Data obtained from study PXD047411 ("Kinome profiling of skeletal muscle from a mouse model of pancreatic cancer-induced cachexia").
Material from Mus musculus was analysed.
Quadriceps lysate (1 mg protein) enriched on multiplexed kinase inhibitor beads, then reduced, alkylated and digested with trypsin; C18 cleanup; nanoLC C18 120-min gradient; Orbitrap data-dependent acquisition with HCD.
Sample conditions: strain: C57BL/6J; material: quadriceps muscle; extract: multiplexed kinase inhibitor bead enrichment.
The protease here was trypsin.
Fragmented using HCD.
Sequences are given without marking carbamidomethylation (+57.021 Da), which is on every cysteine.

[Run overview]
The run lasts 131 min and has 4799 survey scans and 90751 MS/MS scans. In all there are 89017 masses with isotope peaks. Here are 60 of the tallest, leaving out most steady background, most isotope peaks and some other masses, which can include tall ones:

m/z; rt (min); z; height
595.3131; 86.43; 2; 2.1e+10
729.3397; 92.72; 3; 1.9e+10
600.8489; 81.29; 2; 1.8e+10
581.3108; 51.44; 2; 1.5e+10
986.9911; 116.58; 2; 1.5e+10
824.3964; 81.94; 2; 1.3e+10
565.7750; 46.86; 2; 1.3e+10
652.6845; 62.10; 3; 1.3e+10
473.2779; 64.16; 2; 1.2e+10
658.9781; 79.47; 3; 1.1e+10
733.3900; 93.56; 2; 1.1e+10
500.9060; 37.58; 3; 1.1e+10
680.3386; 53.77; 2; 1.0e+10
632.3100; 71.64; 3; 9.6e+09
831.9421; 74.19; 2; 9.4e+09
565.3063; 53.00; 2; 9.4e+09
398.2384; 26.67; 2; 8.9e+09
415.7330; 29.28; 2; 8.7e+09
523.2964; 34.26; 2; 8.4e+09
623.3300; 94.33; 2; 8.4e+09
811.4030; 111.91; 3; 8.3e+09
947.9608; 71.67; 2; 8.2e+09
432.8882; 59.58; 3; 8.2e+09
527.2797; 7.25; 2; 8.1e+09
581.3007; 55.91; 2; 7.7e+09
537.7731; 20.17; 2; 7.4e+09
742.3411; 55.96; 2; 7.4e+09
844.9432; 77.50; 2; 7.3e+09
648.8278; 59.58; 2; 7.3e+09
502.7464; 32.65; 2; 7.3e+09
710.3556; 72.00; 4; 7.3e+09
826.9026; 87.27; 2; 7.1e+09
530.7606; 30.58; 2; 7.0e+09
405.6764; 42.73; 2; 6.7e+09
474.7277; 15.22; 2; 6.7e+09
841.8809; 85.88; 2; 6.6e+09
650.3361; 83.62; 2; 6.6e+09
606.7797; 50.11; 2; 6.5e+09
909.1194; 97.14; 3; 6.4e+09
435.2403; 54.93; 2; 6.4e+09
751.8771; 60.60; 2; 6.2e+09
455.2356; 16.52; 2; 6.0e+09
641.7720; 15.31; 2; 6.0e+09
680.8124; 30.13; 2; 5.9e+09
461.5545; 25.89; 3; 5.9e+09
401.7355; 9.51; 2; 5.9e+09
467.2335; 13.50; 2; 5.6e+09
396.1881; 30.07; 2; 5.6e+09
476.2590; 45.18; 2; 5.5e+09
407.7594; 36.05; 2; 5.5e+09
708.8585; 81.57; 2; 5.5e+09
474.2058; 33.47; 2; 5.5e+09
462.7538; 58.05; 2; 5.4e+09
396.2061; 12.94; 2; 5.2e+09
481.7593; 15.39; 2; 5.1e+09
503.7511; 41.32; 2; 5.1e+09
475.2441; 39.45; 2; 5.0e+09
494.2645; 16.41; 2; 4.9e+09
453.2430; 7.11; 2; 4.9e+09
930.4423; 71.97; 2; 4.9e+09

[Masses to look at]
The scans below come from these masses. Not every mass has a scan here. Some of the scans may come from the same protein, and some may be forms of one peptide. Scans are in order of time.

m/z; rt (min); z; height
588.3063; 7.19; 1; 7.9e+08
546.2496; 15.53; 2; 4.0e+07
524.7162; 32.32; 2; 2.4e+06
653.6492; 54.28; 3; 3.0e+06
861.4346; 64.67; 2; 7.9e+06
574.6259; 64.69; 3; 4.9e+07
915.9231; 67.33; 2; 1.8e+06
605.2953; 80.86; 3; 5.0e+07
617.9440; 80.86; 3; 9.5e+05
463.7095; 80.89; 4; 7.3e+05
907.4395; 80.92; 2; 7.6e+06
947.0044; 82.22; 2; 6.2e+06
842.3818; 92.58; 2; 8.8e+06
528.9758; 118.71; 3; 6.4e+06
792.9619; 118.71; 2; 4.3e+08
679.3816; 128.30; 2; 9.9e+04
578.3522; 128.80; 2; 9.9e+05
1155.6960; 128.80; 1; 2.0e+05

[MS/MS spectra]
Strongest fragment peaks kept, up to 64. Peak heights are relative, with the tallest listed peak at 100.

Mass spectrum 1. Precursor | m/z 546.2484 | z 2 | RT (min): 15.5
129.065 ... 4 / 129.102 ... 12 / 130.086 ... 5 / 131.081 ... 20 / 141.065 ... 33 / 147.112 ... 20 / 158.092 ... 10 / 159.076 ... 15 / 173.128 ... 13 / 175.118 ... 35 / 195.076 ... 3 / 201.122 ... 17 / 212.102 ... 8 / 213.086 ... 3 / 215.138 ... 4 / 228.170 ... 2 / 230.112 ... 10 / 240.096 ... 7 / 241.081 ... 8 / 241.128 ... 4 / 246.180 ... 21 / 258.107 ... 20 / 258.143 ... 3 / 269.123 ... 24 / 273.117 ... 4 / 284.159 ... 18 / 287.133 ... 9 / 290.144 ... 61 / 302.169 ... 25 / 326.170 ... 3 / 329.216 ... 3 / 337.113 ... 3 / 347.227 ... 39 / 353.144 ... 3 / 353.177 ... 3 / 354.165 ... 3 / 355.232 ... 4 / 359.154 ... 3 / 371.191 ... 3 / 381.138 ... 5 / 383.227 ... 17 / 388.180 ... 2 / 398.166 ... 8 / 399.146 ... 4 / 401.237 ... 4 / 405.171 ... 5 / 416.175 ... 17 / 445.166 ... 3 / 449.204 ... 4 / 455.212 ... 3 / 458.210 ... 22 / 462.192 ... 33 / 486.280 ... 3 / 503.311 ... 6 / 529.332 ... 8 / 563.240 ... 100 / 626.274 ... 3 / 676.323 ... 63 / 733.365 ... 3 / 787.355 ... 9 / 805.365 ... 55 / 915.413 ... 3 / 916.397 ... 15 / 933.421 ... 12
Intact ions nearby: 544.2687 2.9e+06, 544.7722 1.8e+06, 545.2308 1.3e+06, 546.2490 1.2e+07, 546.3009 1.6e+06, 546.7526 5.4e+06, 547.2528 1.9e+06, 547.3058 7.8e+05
Assignments: a(2) at 131.081 | b(2)-H2O at 141.065 | y(1)-NH3 at 158.092 | b(2) at 159.076 | y(1) at 175.118 | internal TQ-H2O at 212.102 | internal IT at 215.138 | internal TQ at 230.112 | internal QE-H2O at 240.096 | internal QE at 258.107 | b(3)-H2O at 269.123 | y(2)-NH3 at 273.117 | b(3) at 287.133 | y(2) at 290.144 | internal TQE at 359.154 | internal QEI at 371.191 | a(4) at 388.180 | b(4)-H2O at 398.166 | b(4)-NH3 at 399.146 | y(3) at 405.171 | b(4) at 416.175 | y(4)-NH3 at 445.166 | y(8)-H2O(2+) at 458.210 | y(4) at 462.192 | y(5) at 563.240 | y(6) at 676.323 | y(7)-H2O at 787.355 | y(7) at 805.365 | y(8)-H2O at 915.413 | y(8)-NH3 at 916.397 | y(8) at 933.421
Best hit: GTQEITGDDR [very high]
From: Titin (Ttn, A2ASS6)

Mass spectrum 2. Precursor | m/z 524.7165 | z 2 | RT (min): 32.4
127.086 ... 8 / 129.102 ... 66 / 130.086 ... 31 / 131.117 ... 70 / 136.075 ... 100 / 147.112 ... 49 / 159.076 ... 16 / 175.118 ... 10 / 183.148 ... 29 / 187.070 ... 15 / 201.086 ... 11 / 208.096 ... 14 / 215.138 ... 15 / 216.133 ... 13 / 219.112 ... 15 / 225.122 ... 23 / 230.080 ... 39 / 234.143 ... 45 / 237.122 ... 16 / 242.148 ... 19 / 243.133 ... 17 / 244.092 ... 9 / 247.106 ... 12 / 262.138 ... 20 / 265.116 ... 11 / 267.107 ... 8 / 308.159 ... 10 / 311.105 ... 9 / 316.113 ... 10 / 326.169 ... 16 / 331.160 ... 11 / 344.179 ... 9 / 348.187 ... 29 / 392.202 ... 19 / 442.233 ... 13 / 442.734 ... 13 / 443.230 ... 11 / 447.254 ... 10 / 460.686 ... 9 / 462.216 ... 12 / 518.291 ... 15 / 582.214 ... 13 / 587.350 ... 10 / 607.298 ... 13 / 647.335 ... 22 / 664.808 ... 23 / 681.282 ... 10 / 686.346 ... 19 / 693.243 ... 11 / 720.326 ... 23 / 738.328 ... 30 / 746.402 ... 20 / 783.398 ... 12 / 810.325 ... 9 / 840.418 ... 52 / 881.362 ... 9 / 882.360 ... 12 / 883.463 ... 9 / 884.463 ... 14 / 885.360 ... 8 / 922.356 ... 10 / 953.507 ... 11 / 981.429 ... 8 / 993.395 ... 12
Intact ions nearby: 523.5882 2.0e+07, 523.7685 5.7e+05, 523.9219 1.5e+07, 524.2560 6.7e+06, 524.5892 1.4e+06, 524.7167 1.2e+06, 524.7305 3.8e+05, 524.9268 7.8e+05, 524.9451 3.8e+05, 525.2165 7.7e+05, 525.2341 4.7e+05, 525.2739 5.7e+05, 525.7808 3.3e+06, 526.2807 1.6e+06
Assignments: y(1)-H2O at 129.102 | y(1)-NH3 at 130.086 | immonium Y at 136.075 | y(1) at 147.112 | b(2)-CH4SO at 247.106 | y(2) at 262.138 | b(2) at 311.105 | internal AED at 316.113 | y(4) at 462.216 | y(6) at 738.328 | y(7) at 885.360
Best hit: YM[Oxidation]FEAEDK [very high]
From: Titin (Ttn, A2ASS6)

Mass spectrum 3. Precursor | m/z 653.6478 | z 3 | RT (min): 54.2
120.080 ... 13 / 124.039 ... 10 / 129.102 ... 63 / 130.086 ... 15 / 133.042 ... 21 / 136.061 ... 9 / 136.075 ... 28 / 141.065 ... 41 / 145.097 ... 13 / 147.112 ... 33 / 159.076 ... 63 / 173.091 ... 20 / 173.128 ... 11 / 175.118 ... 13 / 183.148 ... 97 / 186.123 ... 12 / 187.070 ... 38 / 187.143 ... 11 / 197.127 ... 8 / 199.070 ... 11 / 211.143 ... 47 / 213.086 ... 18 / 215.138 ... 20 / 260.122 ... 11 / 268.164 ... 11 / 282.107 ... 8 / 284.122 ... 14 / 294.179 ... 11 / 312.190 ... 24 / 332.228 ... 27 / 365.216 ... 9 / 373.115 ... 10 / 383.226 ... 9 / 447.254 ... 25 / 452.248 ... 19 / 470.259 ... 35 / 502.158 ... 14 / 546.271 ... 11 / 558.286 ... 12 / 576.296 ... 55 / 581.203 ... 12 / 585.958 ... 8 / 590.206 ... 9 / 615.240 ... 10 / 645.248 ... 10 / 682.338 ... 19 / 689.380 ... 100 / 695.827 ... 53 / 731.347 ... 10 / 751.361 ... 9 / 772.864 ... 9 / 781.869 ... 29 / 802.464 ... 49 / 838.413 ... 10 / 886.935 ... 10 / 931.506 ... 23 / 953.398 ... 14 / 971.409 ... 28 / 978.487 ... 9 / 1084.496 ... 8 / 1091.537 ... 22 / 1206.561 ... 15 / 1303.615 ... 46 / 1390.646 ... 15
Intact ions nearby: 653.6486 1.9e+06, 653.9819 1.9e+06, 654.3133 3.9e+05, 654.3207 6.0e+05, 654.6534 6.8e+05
Assignments: y(1)-H2O at 129.102 | y(1)-NH3 at 130.086 | immonium C(cam) at 133.042 | internal TA-CO at 145.097 | y(1) at 147.112 | a(2) at 159.076 | internal TA at 173.091 | internal PL-CO at 183.148 | internal GK at 186.123 | b(2) at 187.070 | internal LT-CO at 187.143 | internal LT-H2O at 197.127 | internal PL at 211.143 | internal PD at 213.086 | internal LT at 215.138 | internal TAS at 260.122 | b(3) at 284.122 | internal PLT-H2O at 294.179 | internal PLT at 312.190 | y(3) at 332.228 | internal PDC at 373.115 | internal PLTA at 383.226 | y(4) at 447.254 | internal PLTAS at 470.259 | internal PDCE at 502.158 | y(9)(2+) at 546.271 | y(5)-H2O at 558.286 | y(5) at 576.296 | internal PDCEI at 615.240 | y(6) at 689.380 | y(12)(2+) at 695.827 | y(13)(2+) at 731.347 | y(14)-H2O(2+) at 772.864 | y(14)(2+) at 781.869 | y(7) at 802.464 | y(15)(2+) at 838.413 | y(16)(2+) at 886.935 | y(8) at 931.506 | y(9) at 1091.537 | y(10) at 1206.561 | y(11) at 1303.615 | y(12) at 1390.646
Best hit: GEPLTASPDCEIIEDGKK [very high]
From: Titin (Ttn, A2ASS6)

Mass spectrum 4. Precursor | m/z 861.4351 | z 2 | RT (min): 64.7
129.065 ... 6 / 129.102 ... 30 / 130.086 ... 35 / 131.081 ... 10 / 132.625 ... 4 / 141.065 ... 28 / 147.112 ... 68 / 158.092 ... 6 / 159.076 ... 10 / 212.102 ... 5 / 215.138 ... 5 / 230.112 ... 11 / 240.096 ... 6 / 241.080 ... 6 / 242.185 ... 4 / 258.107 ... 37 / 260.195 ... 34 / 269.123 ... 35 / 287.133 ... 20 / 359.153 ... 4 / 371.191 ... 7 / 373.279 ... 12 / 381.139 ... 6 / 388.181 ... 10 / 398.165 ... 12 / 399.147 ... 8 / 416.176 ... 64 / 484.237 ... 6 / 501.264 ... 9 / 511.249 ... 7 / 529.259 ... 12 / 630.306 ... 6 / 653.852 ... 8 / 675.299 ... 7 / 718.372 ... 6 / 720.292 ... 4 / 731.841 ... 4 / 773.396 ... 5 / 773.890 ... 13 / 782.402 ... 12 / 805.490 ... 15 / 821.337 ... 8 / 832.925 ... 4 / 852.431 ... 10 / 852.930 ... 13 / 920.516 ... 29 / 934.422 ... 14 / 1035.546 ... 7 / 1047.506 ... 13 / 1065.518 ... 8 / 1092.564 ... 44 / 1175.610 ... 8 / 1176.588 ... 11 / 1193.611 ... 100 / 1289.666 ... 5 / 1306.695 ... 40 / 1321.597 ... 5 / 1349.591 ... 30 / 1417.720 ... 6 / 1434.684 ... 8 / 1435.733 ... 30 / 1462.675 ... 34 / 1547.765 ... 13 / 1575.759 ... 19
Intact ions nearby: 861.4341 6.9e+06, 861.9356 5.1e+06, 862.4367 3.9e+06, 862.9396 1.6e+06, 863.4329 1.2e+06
Relative to scan 1, this peptide measures about 630.37 Da heavier. The peaks in common include that scan's b(2), b(3) and b(4). Moved by the same mass: scan 1's y(1) to 805.490 (y(6) here), y(2) to 920.516 (y(7) here), y(3) to 1035.546 (y(8) here), y(4) to 1092.564 (y(9) here), y(5) to 1193.611 (y(10) here).
Assignments: y(1)-H2O at 129.102 | y(1)-NH3 at 130.086 | a(2) at 131.081 | b(2)-H2O at 141.065 | y(1) at 147.112 | b(2) at 159.076 | internal TQ-H2O at 212.102 | internal IT at 215.138 | internal TQ at 230.112 | internal QE-H2O at 240.096 | y(2)-H2O at 242.185 | internal QE at 258.107 | y(2) at 260.195 | b(3)-H2O at 269.123 | b(3) at 287.133 | internal TQE at 359.153 | internal QEI at 371.191 | y(3) at 373.279 | a(4) at 388.181 | b(4)-H2O at 398.165 | b(4)-NH3 at 399.147 | b(4) at 416.176 | a(5) at 501.264 | b(5)-H2O at 511.249 | b(5) at 529.259 | b(6) at 630.306 | y(11)(2+) at 653.852 | b(12)(2+) at 675.299 | y(12)(2+) at 718.372 | b(13)(2+) at 731.841 | y(13)-H2O(2+) at 773.396 | y(13)-NH3(2+) at 773.890 | y(13)(2+) at 782.402 | y(6) at 805.490 | y(14)(2+) at 832.925 | precursor-H2O(2+) at 852.431 | precursor-NH3(2+) at 852.930 | y(7) at 920.516 | y(8) at 1035.546 | y(9) at 1092.564 | y(10)-H2O at 1175.610 | y(10)-NH3 at 1176.588 | y(10) at 1193.611 | y(11)-NH3 at 1289.666 | y(11) at 1306.695 | a(12) at 1321.597 | b(12) at 1349.591 | y(12)-H2O at 1417.720 | a(13) at 1434.684 | y(12) at 1435.733 | b(13) at 1462.675 | a(14) at 1547.765 | b(14) at 1575.759
Best hit: GTQEITGDDRFELIK [very high]
From: Titin (Ttn, A2ASS6)

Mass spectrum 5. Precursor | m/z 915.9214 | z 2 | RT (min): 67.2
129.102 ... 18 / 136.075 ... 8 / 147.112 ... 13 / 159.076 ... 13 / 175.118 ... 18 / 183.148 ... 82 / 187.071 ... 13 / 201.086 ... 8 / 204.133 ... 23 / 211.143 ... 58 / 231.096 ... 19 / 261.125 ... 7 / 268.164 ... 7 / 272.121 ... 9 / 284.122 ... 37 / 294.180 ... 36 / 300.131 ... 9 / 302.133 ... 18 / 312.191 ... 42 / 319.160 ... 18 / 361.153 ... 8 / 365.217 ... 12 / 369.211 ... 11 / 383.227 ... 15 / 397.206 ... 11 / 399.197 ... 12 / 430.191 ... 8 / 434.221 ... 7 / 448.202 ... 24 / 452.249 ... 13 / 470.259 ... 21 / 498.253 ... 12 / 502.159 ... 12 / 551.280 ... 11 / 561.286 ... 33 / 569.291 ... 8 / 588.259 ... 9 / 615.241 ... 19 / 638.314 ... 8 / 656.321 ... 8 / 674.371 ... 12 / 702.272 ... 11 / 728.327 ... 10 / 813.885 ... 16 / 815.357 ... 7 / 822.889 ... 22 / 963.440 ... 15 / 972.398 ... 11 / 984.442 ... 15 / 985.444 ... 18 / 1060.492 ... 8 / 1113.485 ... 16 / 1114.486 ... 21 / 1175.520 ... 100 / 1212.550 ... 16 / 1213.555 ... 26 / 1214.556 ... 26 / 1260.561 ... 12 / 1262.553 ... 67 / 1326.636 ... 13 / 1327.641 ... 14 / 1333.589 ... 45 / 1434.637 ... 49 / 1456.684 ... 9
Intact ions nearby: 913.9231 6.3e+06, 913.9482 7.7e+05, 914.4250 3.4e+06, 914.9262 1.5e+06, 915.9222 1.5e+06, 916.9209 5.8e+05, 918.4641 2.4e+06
Relative to scan 3, this peptide measures about 128.09 Da lighter. Recurring here: scan 3's b(2), b(3) and y(1). Shifted by that mass: that scan's y(3) to 204.133 (y(2) here), y(4) to 319.160 (y(3) here), y(5) to 448.202 (y(4) here), y(6) to 561.286 (y(5) here), y(7) to 674.371 (y(6) here).
Assignments: y(1)-H2O at 129.102 | y(1) at 147.112 | a(2) at 159.076 | internal PL-CO at 183.148 | b(2) at 187.071 | y(2) at 204.133 | internal PL at 211.143 | b(3) at 284.122 | internal PLT-H2O at 294.180 | y(3)-NH3 at 302.133 | internal PLT at 312.191 | y(3) at 319.160 | a(4) at 369.211 | internal PLTA at 383.227 | b(4) at 397.206 | y(4)-H2O at 430.191 | y(4) at 448.202 | a(5) at 470.259 | b(5) at 498.253 | internal PDCE at 502.159 | b(6)-H2O at 551.280 | y(5) at 561.286 | b(6) at 569.291 | y(10)(2+) at 588.259 | internal PDCEI at 615.241 | b(7)-H2O at 638.314 | b(7) at 656.321 | y(6) at 674.371 | internal PDCEII at 728.327 | y(15)-H2O(2+) at 813.885 | y(15)(2+) at 822.889 | y(8) at 963.440 | y(10) at 1175.520 | y(11) at 1262.553 | y(12) at 1333.589 | y(13) at 1434.637
Best hit: GEPLTASPDCEIIEDGK [very high]
From: Titin (Ttn, A2ASS6)

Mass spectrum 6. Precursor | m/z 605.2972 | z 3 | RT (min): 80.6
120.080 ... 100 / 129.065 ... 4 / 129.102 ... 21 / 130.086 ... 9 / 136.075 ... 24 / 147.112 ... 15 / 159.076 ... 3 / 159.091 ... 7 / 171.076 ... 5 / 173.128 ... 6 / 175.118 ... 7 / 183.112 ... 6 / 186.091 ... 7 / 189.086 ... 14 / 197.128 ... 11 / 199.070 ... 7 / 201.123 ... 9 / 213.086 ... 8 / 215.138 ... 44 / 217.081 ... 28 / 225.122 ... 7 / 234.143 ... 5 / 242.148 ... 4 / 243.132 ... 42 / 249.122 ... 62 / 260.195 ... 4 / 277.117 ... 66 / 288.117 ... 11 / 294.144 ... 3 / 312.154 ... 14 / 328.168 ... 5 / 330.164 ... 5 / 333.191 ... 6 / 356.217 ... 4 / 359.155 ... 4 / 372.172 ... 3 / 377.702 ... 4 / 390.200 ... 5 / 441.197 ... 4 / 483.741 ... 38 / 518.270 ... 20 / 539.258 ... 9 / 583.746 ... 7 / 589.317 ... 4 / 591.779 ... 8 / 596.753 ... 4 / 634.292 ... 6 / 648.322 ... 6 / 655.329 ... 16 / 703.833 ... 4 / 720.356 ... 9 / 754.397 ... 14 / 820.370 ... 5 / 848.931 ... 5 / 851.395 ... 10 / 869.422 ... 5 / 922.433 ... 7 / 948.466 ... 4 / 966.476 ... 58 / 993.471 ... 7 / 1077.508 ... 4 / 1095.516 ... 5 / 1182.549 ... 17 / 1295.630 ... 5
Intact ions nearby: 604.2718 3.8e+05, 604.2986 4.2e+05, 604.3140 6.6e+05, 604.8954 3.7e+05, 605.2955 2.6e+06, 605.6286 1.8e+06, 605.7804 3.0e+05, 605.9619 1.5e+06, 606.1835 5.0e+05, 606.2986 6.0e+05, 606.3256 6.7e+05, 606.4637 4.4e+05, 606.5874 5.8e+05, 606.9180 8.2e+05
Assignments: immonium F at 120.080 | y(1)-H2O at 129.102 | y(1)-NH3 at 130.086 | y(1) at 147.112 | immonium W at 159.091 | internal LS-CO at 173.128 | internal LS-H2O at 183.112 | internal SE-CO at 189.086 | internal SE-H2O at 199.070 | internal LS at 201.123 | internal PD at 213.086 | internal EI-CO at 215.138 | internal SE at 217.081 | internal EI-H2O at 225.122 | internal EI at 243.132 | a(2) at 249.122 | b(2) at 277.117 | internal PDV at 312.154 | y(5)(2+) at 328.168 | internal ELS at 330.164 | y(2) at 333.191 | internal IEL at 356.217 | internal EIE at 372.172 | y(6)(2+) at 377.702 | b(3) at 390.200 | internal EPDV at 441.197 | y(8)(2+) at 483.741 | y(4) at 518.270 | y(9)-H2O(2+) at 539.258 | y(10)(2+) at 591.779 | internal PDVHGQ at 634.292 | y(11)(2+) at 648.322 | y(5) at 655.329 | y(12)-H2O(2+) at 703.833 | y(6) at 754.397 | y(7) at 869.422 | y(8)-H2O at 948.466 | y(8) at 966.476 | y(9)-H2O at 1077.508 | y(9) at 1095.516 | y(10) at 1182.549 | y(11) at 1295.630
Best hit: FEIELSEPDVHGQWK [very high]
From: Titin (Ttn, A2ASS6)

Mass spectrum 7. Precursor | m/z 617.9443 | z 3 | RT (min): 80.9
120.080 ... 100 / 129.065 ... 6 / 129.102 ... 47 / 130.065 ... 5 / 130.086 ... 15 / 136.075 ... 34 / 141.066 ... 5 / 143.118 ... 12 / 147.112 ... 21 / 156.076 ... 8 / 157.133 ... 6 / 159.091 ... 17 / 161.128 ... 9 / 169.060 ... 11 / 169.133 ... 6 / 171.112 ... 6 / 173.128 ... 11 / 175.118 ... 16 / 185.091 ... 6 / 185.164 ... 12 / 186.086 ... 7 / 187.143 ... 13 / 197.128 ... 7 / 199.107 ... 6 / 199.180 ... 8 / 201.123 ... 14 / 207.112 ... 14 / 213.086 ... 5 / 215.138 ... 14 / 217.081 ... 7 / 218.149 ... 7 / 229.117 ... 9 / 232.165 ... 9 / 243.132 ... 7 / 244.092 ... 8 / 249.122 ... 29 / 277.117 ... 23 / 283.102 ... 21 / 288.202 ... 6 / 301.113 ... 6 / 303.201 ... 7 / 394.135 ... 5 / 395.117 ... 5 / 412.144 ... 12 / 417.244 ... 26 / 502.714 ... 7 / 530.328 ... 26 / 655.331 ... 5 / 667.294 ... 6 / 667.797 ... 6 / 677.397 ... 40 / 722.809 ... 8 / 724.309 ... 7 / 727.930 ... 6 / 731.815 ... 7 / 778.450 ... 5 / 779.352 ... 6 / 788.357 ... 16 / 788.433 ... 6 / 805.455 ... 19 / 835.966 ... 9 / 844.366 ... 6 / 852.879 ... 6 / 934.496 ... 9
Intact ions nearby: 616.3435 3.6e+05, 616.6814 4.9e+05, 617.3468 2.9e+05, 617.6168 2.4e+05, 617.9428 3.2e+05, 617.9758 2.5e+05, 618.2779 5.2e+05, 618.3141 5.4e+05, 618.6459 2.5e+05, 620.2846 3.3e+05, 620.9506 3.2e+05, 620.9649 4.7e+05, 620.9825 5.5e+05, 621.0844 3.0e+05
Against scan 6, the neutral mass is about 37.94 Da heavier. Shared peaks include that scan's b(2), y(1) and y(5). Moved by the same mass, divided by the ion's charge: that scan's y(8)(2+) to 502.714, y(11)(2+) to 667.294.
Assignments: immonium F at 120.080 | y(1)-H2O at 129.102 | y(1)-NH3 at 130.086 | y(1) at 147.112 | immonium W at 159.091 | a(2) at 249.122 | b(2) at 277.117 | y(8)(2+) at 502.714 | y(5) at 655.331 | y(11)(2+) at 667.294 | y(11)(2+)+i at 667.797 | y(12)-H2O(2+) at 722.809 | y(12)(2+) at 731.815 | y(13)-H2O(2+) at 779.352 | y(13)(2+) at 788.357 | y(14)(2+) at 852.879
Best hit: FEIELSEPDVHGQWK, carrying a calcium ion in place of two protons (+37.947 Da) at an undetermined site [high]
From: Titin (Ttn, A2ASS6)

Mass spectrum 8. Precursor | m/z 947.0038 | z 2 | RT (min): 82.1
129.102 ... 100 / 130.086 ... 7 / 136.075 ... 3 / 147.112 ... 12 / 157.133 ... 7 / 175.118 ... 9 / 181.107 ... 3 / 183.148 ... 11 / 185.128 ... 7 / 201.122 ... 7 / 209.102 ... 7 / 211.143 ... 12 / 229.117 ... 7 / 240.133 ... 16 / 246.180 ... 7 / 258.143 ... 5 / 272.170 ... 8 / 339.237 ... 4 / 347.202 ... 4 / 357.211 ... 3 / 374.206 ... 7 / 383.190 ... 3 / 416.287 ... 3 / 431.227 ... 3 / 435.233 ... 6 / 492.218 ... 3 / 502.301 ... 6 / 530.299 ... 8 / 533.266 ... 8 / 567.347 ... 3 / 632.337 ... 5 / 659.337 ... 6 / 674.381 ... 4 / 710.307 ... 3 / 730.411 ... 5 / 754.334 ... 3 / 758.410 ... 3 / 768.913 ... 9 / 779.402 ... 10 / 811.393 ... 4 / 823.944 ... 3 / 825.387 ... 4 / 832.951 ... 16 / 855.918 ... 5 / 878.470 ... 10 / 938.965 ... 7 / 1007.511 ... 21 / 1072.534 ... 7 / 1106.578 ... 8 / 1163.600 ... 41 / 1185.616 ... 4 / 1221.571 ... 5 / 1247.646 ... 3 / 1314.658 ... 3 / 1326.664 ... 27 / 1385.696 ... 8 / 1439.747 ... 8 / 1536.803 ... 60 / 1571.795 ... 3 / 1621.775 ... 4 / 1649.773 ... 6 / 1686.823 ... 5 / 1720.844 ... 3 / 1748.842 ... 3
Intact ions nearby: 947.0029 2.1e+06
Assignments: immonium Y at 136.075 | y(1) at 175.118 | internal PL-CO at 183.148 | a(2) at 201.122 | internal PL at 211.143 | b(2) at 229.117 | internal EK-H2O at 240.133 | internal EK at 258.143 | internal KPL at 339.237 | y(3) at 347.202 | b(3) at 357.211 | internal PLY at 374.206 | y(8)-NH3(2+) at 431.227 | internal KPLY at 502.301 | internal PLYGV at 530.299 | y(5) at 533.266 | b(5) at 567.347 | y(6) at 632.337 | internal PLYGVE at 659.337 | b(6) at 730.411 | y(7) at 779.402 | y(15)-H2O(2+) at 823.944 | y(15)(2+) at 832.951 | y(8) at 878.470 | y(9) at 1007.511 | y(10) at 1106.578 | y(11) at 1163.600 | y(12) at 1326.664 | y(13) at 1439.747 | y(14) at 1536.803
Best hit: VEKPLYGVEVFVGETAR [very high]
From: Titin (Ttn, A2ASS6)

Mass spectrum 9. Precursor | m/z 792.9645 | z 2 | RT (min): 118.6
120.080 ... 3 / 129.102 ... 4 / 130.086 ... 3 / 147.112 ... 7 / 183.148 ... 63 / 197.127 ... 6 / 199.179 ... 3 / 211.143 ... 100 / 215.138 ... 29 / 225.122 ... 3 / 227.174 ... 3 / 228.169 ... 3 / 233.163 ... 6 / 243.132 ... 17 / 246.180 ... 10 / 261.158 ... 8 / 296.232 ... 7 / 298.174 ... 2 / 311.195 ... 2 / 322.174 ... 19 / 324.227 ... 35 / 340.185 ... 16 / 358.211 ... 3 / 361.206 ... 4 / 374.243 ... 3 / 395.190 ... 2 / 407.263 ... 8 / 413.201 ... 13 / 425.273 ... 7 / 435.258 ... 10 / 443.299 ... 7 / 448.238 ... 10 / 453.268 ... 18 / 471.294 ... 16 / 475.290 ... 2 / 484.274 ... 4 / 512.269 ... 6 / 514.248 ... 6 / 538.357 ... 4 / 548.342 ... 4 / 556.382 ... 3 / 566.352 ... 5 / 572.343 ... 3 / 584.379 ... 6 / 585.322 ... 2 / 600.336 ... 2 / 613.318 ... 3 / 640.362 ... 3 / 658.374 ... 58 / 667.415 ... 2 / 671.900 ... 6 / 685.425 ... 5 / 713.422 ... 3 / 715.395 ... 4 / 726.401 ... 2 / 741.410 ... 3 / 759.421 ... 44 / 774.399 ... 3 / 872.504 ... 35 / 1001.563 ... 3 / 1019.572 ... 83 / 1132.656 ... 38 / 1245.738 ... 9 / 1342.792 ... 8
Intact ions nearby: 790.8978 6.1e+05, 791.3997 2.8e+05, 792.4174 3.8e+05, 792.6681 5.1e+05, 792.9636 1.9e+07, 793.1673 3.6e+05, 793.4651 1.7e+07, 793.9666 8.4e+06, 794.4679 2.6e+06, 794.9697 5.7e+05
Assignments: immonium F at 120.080 | y(1)-H2O at 129.102 | y(1)-NH3 at 130.086 | y(1) at 147.112 | internal LP-CO at 183.148 | internal LI-CO at 199.179 | internal LP at 211.143 | a(2) at 215.138 | b(2)-H2O at 225.122 | internal LI at 227.174 | y(2)-H2O at 228.169 | internal IF-CO at 233.163 | b(2) at 243.132 | y(2) at 246.180 | internal IF at 261.158 | internal PLS at 298.174 | b(3)-H2O at 322.174 | internal LPL at 324.227 | b(3) at 340.185 | y(3) at 361.206 | internal LIF at 374.243 | internal PLSD at 413.201 | a(4) at 425.273 | b(4)-H2O at 435.258 | y(4) at 448.238 | b(4) at 453.268 | internal PLIF at 471.294 | internal IFIT at 475.290 | internal PLSDV at 512.269 | a(5) at 538.357 | b(5)-H2O at 548.342 | b(5) at 566.352 | internal PLIFI at 584.379 | y(6)-H2O at 640.362 | y(6) at 658.374 | y(12)(2+) at 671.900 | a(6) at 685.425 | b(6) at 713.422 | y(7)-H2O at 741.410 | y(7) at 759.421 | y(8) at 872.504 | y(9)-H2O at 1001.563 | y(9) at 1019.572 | y(10) at 1132.656 | y(11) at 1245.738 | y(12) at 1342.792
Best hit: ELPLIFITPLSDVK [very high]
From: Titin (Ttn, A2ASS6)

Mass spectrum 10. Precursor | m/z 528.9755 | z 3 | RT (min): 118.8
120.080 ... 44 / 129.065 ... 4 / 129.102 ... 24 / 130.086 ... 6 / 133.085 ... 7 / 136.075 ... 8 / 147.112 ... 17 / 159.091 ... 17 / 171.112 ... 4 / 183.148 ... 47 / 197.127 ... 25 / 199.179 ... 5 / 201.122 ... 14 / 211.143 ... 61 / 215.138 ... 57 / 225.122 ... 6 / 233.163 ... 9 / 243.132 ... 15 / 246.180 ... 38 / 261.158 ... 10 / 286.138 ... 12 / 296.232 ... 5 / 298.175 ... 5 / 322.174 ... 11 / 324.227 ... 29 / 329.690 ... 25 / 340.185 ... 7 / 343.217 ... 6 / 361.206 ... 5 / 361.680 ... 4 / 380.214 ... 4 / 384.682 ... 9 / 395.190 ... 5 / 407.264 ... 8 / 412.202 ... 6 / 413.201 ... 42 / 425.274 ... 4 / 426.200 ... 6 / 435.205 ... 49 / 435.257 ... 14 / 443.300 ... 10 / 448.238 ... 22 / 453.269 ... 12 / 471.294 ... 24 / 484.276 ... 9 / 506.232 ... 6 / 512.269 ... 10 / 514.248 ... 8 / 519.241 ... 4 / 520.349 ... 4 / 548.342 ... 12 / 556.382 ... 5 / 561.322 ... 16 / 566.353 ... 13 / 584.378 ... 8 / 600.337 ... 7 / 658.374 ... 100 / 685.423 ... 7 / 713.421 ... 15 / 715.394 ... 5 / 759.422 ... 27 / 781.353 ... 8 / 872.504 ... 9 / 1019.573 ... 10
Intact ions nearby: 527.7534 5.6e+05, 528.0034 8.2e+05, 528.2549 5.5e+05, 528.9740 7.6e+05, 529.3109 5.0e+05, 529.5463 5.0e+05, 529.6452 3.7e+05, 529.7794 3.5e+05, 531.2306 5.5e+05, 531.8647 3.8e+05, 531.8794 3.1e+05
The same neutral mass as scan 9, at another charge and at about the same time. The peaks in common include that scan's y(1), y(2), y(3), y(4), y(6), y(7), y(8) and y(9).
Assignments: immonium F at 120.080 | y(1)-H2O at 129.102 | y(1)-NH3 at 130.086 | y(1) at 147.112 | internal LP-CO at 183.148 | internal LS at 201.122 | internal LP at 211.143 | a(2) at 215.138 | b(2)-H2O at 225.122 | internal IF-CO at 233.163 | b(2) at 243.132 | y(2) at 246.180 | internal IF at 261.158 | internal PLS at 298.175 | b(3)-H2O at 322.174 | internal LPL at 324.227 | y(6)(2+) at 329.690 | b(3) at 340.185 | y(3) at 361.206 | y(7)(2+) at 380.214 | internal PLSD at 413.201 | a(4) at 425.274 | b(4)-H2O at 435.257 | y(4) at 448.238 | b(4) at 453.269 | internal PLIF at 471.294 | internal PLSDV at 512.269 | b(5)-H2O at 548.342 | y(5) at 561.322 | b(5) at 566.353 | internal PLIFI at 584.378 | y(6) at 658.374 | a(6) at 685.423 | b(6) at 713.421 | y(7) at 759.422 | y(8) at 872.504 | y(9) at 1019.573
Best hit: ELPLIFITPLSDVK [very high]
From: Titin (Ttn, A2ASS6)

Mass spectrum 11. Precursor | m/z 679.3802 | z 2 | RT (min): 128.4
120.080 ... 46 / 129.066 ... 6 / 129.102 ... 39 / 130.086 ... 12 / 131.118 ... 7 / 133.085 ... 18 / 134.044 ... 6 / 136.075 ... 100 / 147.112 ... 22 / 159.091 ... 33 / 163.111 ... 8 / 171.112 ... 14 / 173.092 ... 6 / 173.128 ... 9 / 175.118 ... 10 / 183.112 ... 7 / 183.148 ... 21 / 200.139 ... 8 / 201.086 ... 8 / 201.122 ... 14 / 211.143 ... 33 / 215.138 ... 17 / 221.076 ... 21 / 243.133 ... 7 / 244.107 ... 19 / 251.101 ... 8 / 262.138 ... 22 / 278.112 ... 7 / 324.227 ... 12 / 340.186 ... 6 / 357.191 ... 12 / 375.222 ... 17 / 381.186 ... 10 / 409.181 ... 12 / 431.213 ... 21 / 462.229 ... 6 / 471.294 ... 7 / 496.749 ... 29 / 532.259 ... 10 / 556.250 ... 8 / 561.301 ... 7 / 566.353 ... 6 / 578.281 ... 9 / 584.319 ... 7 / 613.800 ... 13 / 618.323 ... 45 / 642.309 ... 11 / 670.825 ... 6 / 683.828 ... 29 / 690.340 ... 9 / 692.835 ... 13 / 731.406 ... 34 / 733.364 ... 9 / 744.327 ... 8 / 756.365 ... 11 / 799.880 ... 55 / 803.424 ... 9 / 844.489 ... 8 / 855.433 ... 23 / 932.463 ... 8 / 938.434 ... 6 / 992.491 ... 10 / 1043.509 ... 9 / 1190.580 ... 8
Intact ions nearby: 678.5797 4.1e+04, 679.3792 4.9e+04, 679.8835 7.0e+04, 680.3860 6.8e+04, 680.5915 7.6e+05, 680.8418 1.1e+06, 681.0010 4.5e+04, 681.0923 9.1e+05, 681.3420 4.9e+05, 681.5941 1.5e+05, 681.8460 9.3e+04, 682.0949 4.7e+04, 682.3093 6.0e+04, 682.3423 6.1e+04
Relative to scan 10, the neutral mass is about 227.16 Da lighter. The peaks in common include scan 10's b(2), b(3) and b(5). Shifted by that mass: scan 10's y(3) to 134.044 (y(1) here), y(4) to 221.076 (y(2) here), y(6) to 431.213 (y(4) here), y(7) to 532.259 (y(5) here).
Assignments: immonium F at 120.080 | y(1) at 134.044 | a(2) at 215.138 | y(2) at 221.076 | b(2) at 243.133 | b(3) at 340.186 | y(4) at 431.213 | y(5) at 532.259 | b(5) at 566.353
Best hit: ELPLIFITPLSD [moderate]
From: Titin (Ttn, A2ASS6), if the peptide is right

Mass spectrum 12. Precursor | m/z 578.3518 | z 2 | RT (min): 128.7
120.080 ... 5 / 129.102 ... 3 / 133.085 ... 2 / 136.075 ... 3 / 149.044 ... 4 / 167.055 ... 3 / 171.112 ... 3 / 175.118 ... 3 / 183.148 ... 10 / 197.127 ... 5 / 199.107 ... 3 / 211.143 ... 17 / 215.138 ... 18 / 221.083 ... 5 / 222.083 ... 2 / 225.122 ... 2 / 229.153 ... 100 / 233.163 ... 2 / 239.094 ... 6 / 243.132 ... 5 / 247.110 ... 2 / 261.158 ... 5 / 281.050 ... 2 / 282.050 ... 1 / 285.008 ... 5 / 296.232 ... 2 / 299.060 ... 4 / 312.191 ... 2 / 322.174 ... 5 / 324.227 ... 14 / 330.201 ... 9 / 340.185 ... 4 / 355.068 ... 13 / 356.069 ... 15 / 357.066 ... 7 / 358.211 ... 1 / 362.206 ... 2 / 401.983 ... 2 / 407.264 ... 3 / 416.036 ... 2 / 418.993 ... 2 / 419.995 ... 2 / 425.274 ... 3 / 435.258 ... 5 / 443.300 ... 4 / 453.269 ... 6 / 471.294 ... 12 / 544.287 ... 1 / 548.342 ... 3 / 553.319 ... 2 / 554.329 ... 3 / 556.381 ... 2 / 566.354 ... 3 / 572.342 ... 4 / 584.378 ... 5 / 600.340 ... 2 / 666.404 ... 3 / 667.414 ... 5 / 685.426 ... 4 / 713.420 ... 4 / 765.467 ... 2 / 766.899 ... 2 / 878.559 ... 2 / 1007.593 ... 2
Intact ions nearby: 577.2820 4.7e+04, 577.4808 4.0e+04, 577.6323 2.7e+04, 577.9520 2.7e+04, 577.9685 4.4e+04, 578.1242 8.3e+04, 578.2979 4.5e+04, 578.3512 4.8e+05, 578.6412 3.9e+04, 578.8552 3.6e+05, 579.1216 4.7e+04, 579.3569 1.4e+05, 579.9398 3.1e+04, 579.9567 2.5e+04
Against scan 10, this peptide measures about 429.22 Da lighter. Shared peaks include that scan's b(2), b(3), b(4), b(5) and b(6). Shifted by that mass: scan 10's y(6) to 229.153 (y(2) here), y(7) to 330.201 (y(3) here).
Assignments: immonium F at 120.080 | internal TP-CO at 171.112 | internal TP at 199.107 | y(2)-H2O at 211.143 | a(2) at 215.138 | b(2)-H2O at 225.122 | y(2) at 229.153 | internal IF-CO at 233.163 | b(2) at 243.132 | internal IF at 261.158 | a(3) at 312.191 | b(3)-H2O at 322.174 | internal LPL at 324.227 | y(3) at 330.201 | b(3) at 340.185 | internal FIT at 362.206 | y(4)-H2O at 425.274 | b(4)-H2O at 435.258 | b(4) at 453.269 | internal PLIF at 471.294 | b(5)-H2O at 548.342 | b(5) at 566.354 | y(5)-H2O at 572.342 | internal PLIFI at 584.378 | y(6)-H2O at 685.426 | b(6) at 713.420
Best hit: ELPLIFITPL [very high]
From: Titin (Ttn, A2ASS6)

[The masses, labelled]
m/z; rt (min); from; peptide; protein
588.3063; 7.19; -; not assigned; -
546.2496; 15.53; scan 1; GTQEITGDDR; Ttn
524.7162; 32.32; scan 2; YM[Oxidation]FEAEDK; Ttn
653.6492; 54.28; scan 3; GEPLTASPDCEIIEDGKK; Ttn
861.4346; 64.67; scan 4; GTQEITGDDRFELIK; Ttn
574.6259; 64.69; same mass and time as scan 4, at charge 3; GTQEITGDDRFELIK; Ttn
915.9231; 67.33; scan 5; GEPLTASPDCEIIEDGK; Ttn
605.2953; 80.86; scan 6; FEIELSEPDVHGQWK; Ttn
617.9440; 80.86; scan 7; FEIELSEPDVHGQWK and a calcium ion in place of two protons (+37.947 Da), position not fixed by the fragments; Ttn
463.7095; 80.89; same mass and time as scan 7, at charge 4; FEIELSEPDVHGQWK and a calcium ion in place of two protons (+37.947 Da), position not fixed by the fragments; Ttn
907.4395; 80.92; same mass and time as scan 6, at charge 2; FEIELSEPDVHGQWK; Ttn
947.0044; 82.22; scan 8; VEKPLYGVEVFVGETAR; Ttn
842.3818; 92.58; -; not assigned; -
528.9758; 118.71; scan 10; ELPLIFITPLSDVK; Ttn
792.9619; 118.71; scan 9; ELPLIFITPLSDVK; Ttn
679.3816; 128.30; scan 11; ELPLIFITPLSD (uncertain); Ttn, if the peptide is right
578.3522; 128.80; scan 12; ELPLIFITPL; Ttn
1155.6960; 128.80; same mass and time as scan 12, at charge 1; ELPLIFITPL; Ttn

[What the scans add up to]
- Scans 1, 2, 3, 4, 5, 6, 7, 8, 9, 10 and 12: 9 peptides of Titin (Ttn, A2ASS6). These scans cover residues 13542-13573, 13576-13593, 13626-13639, 13664-13678 and 13698-13705 of its 35213 residues. Scan 11 may belong here too.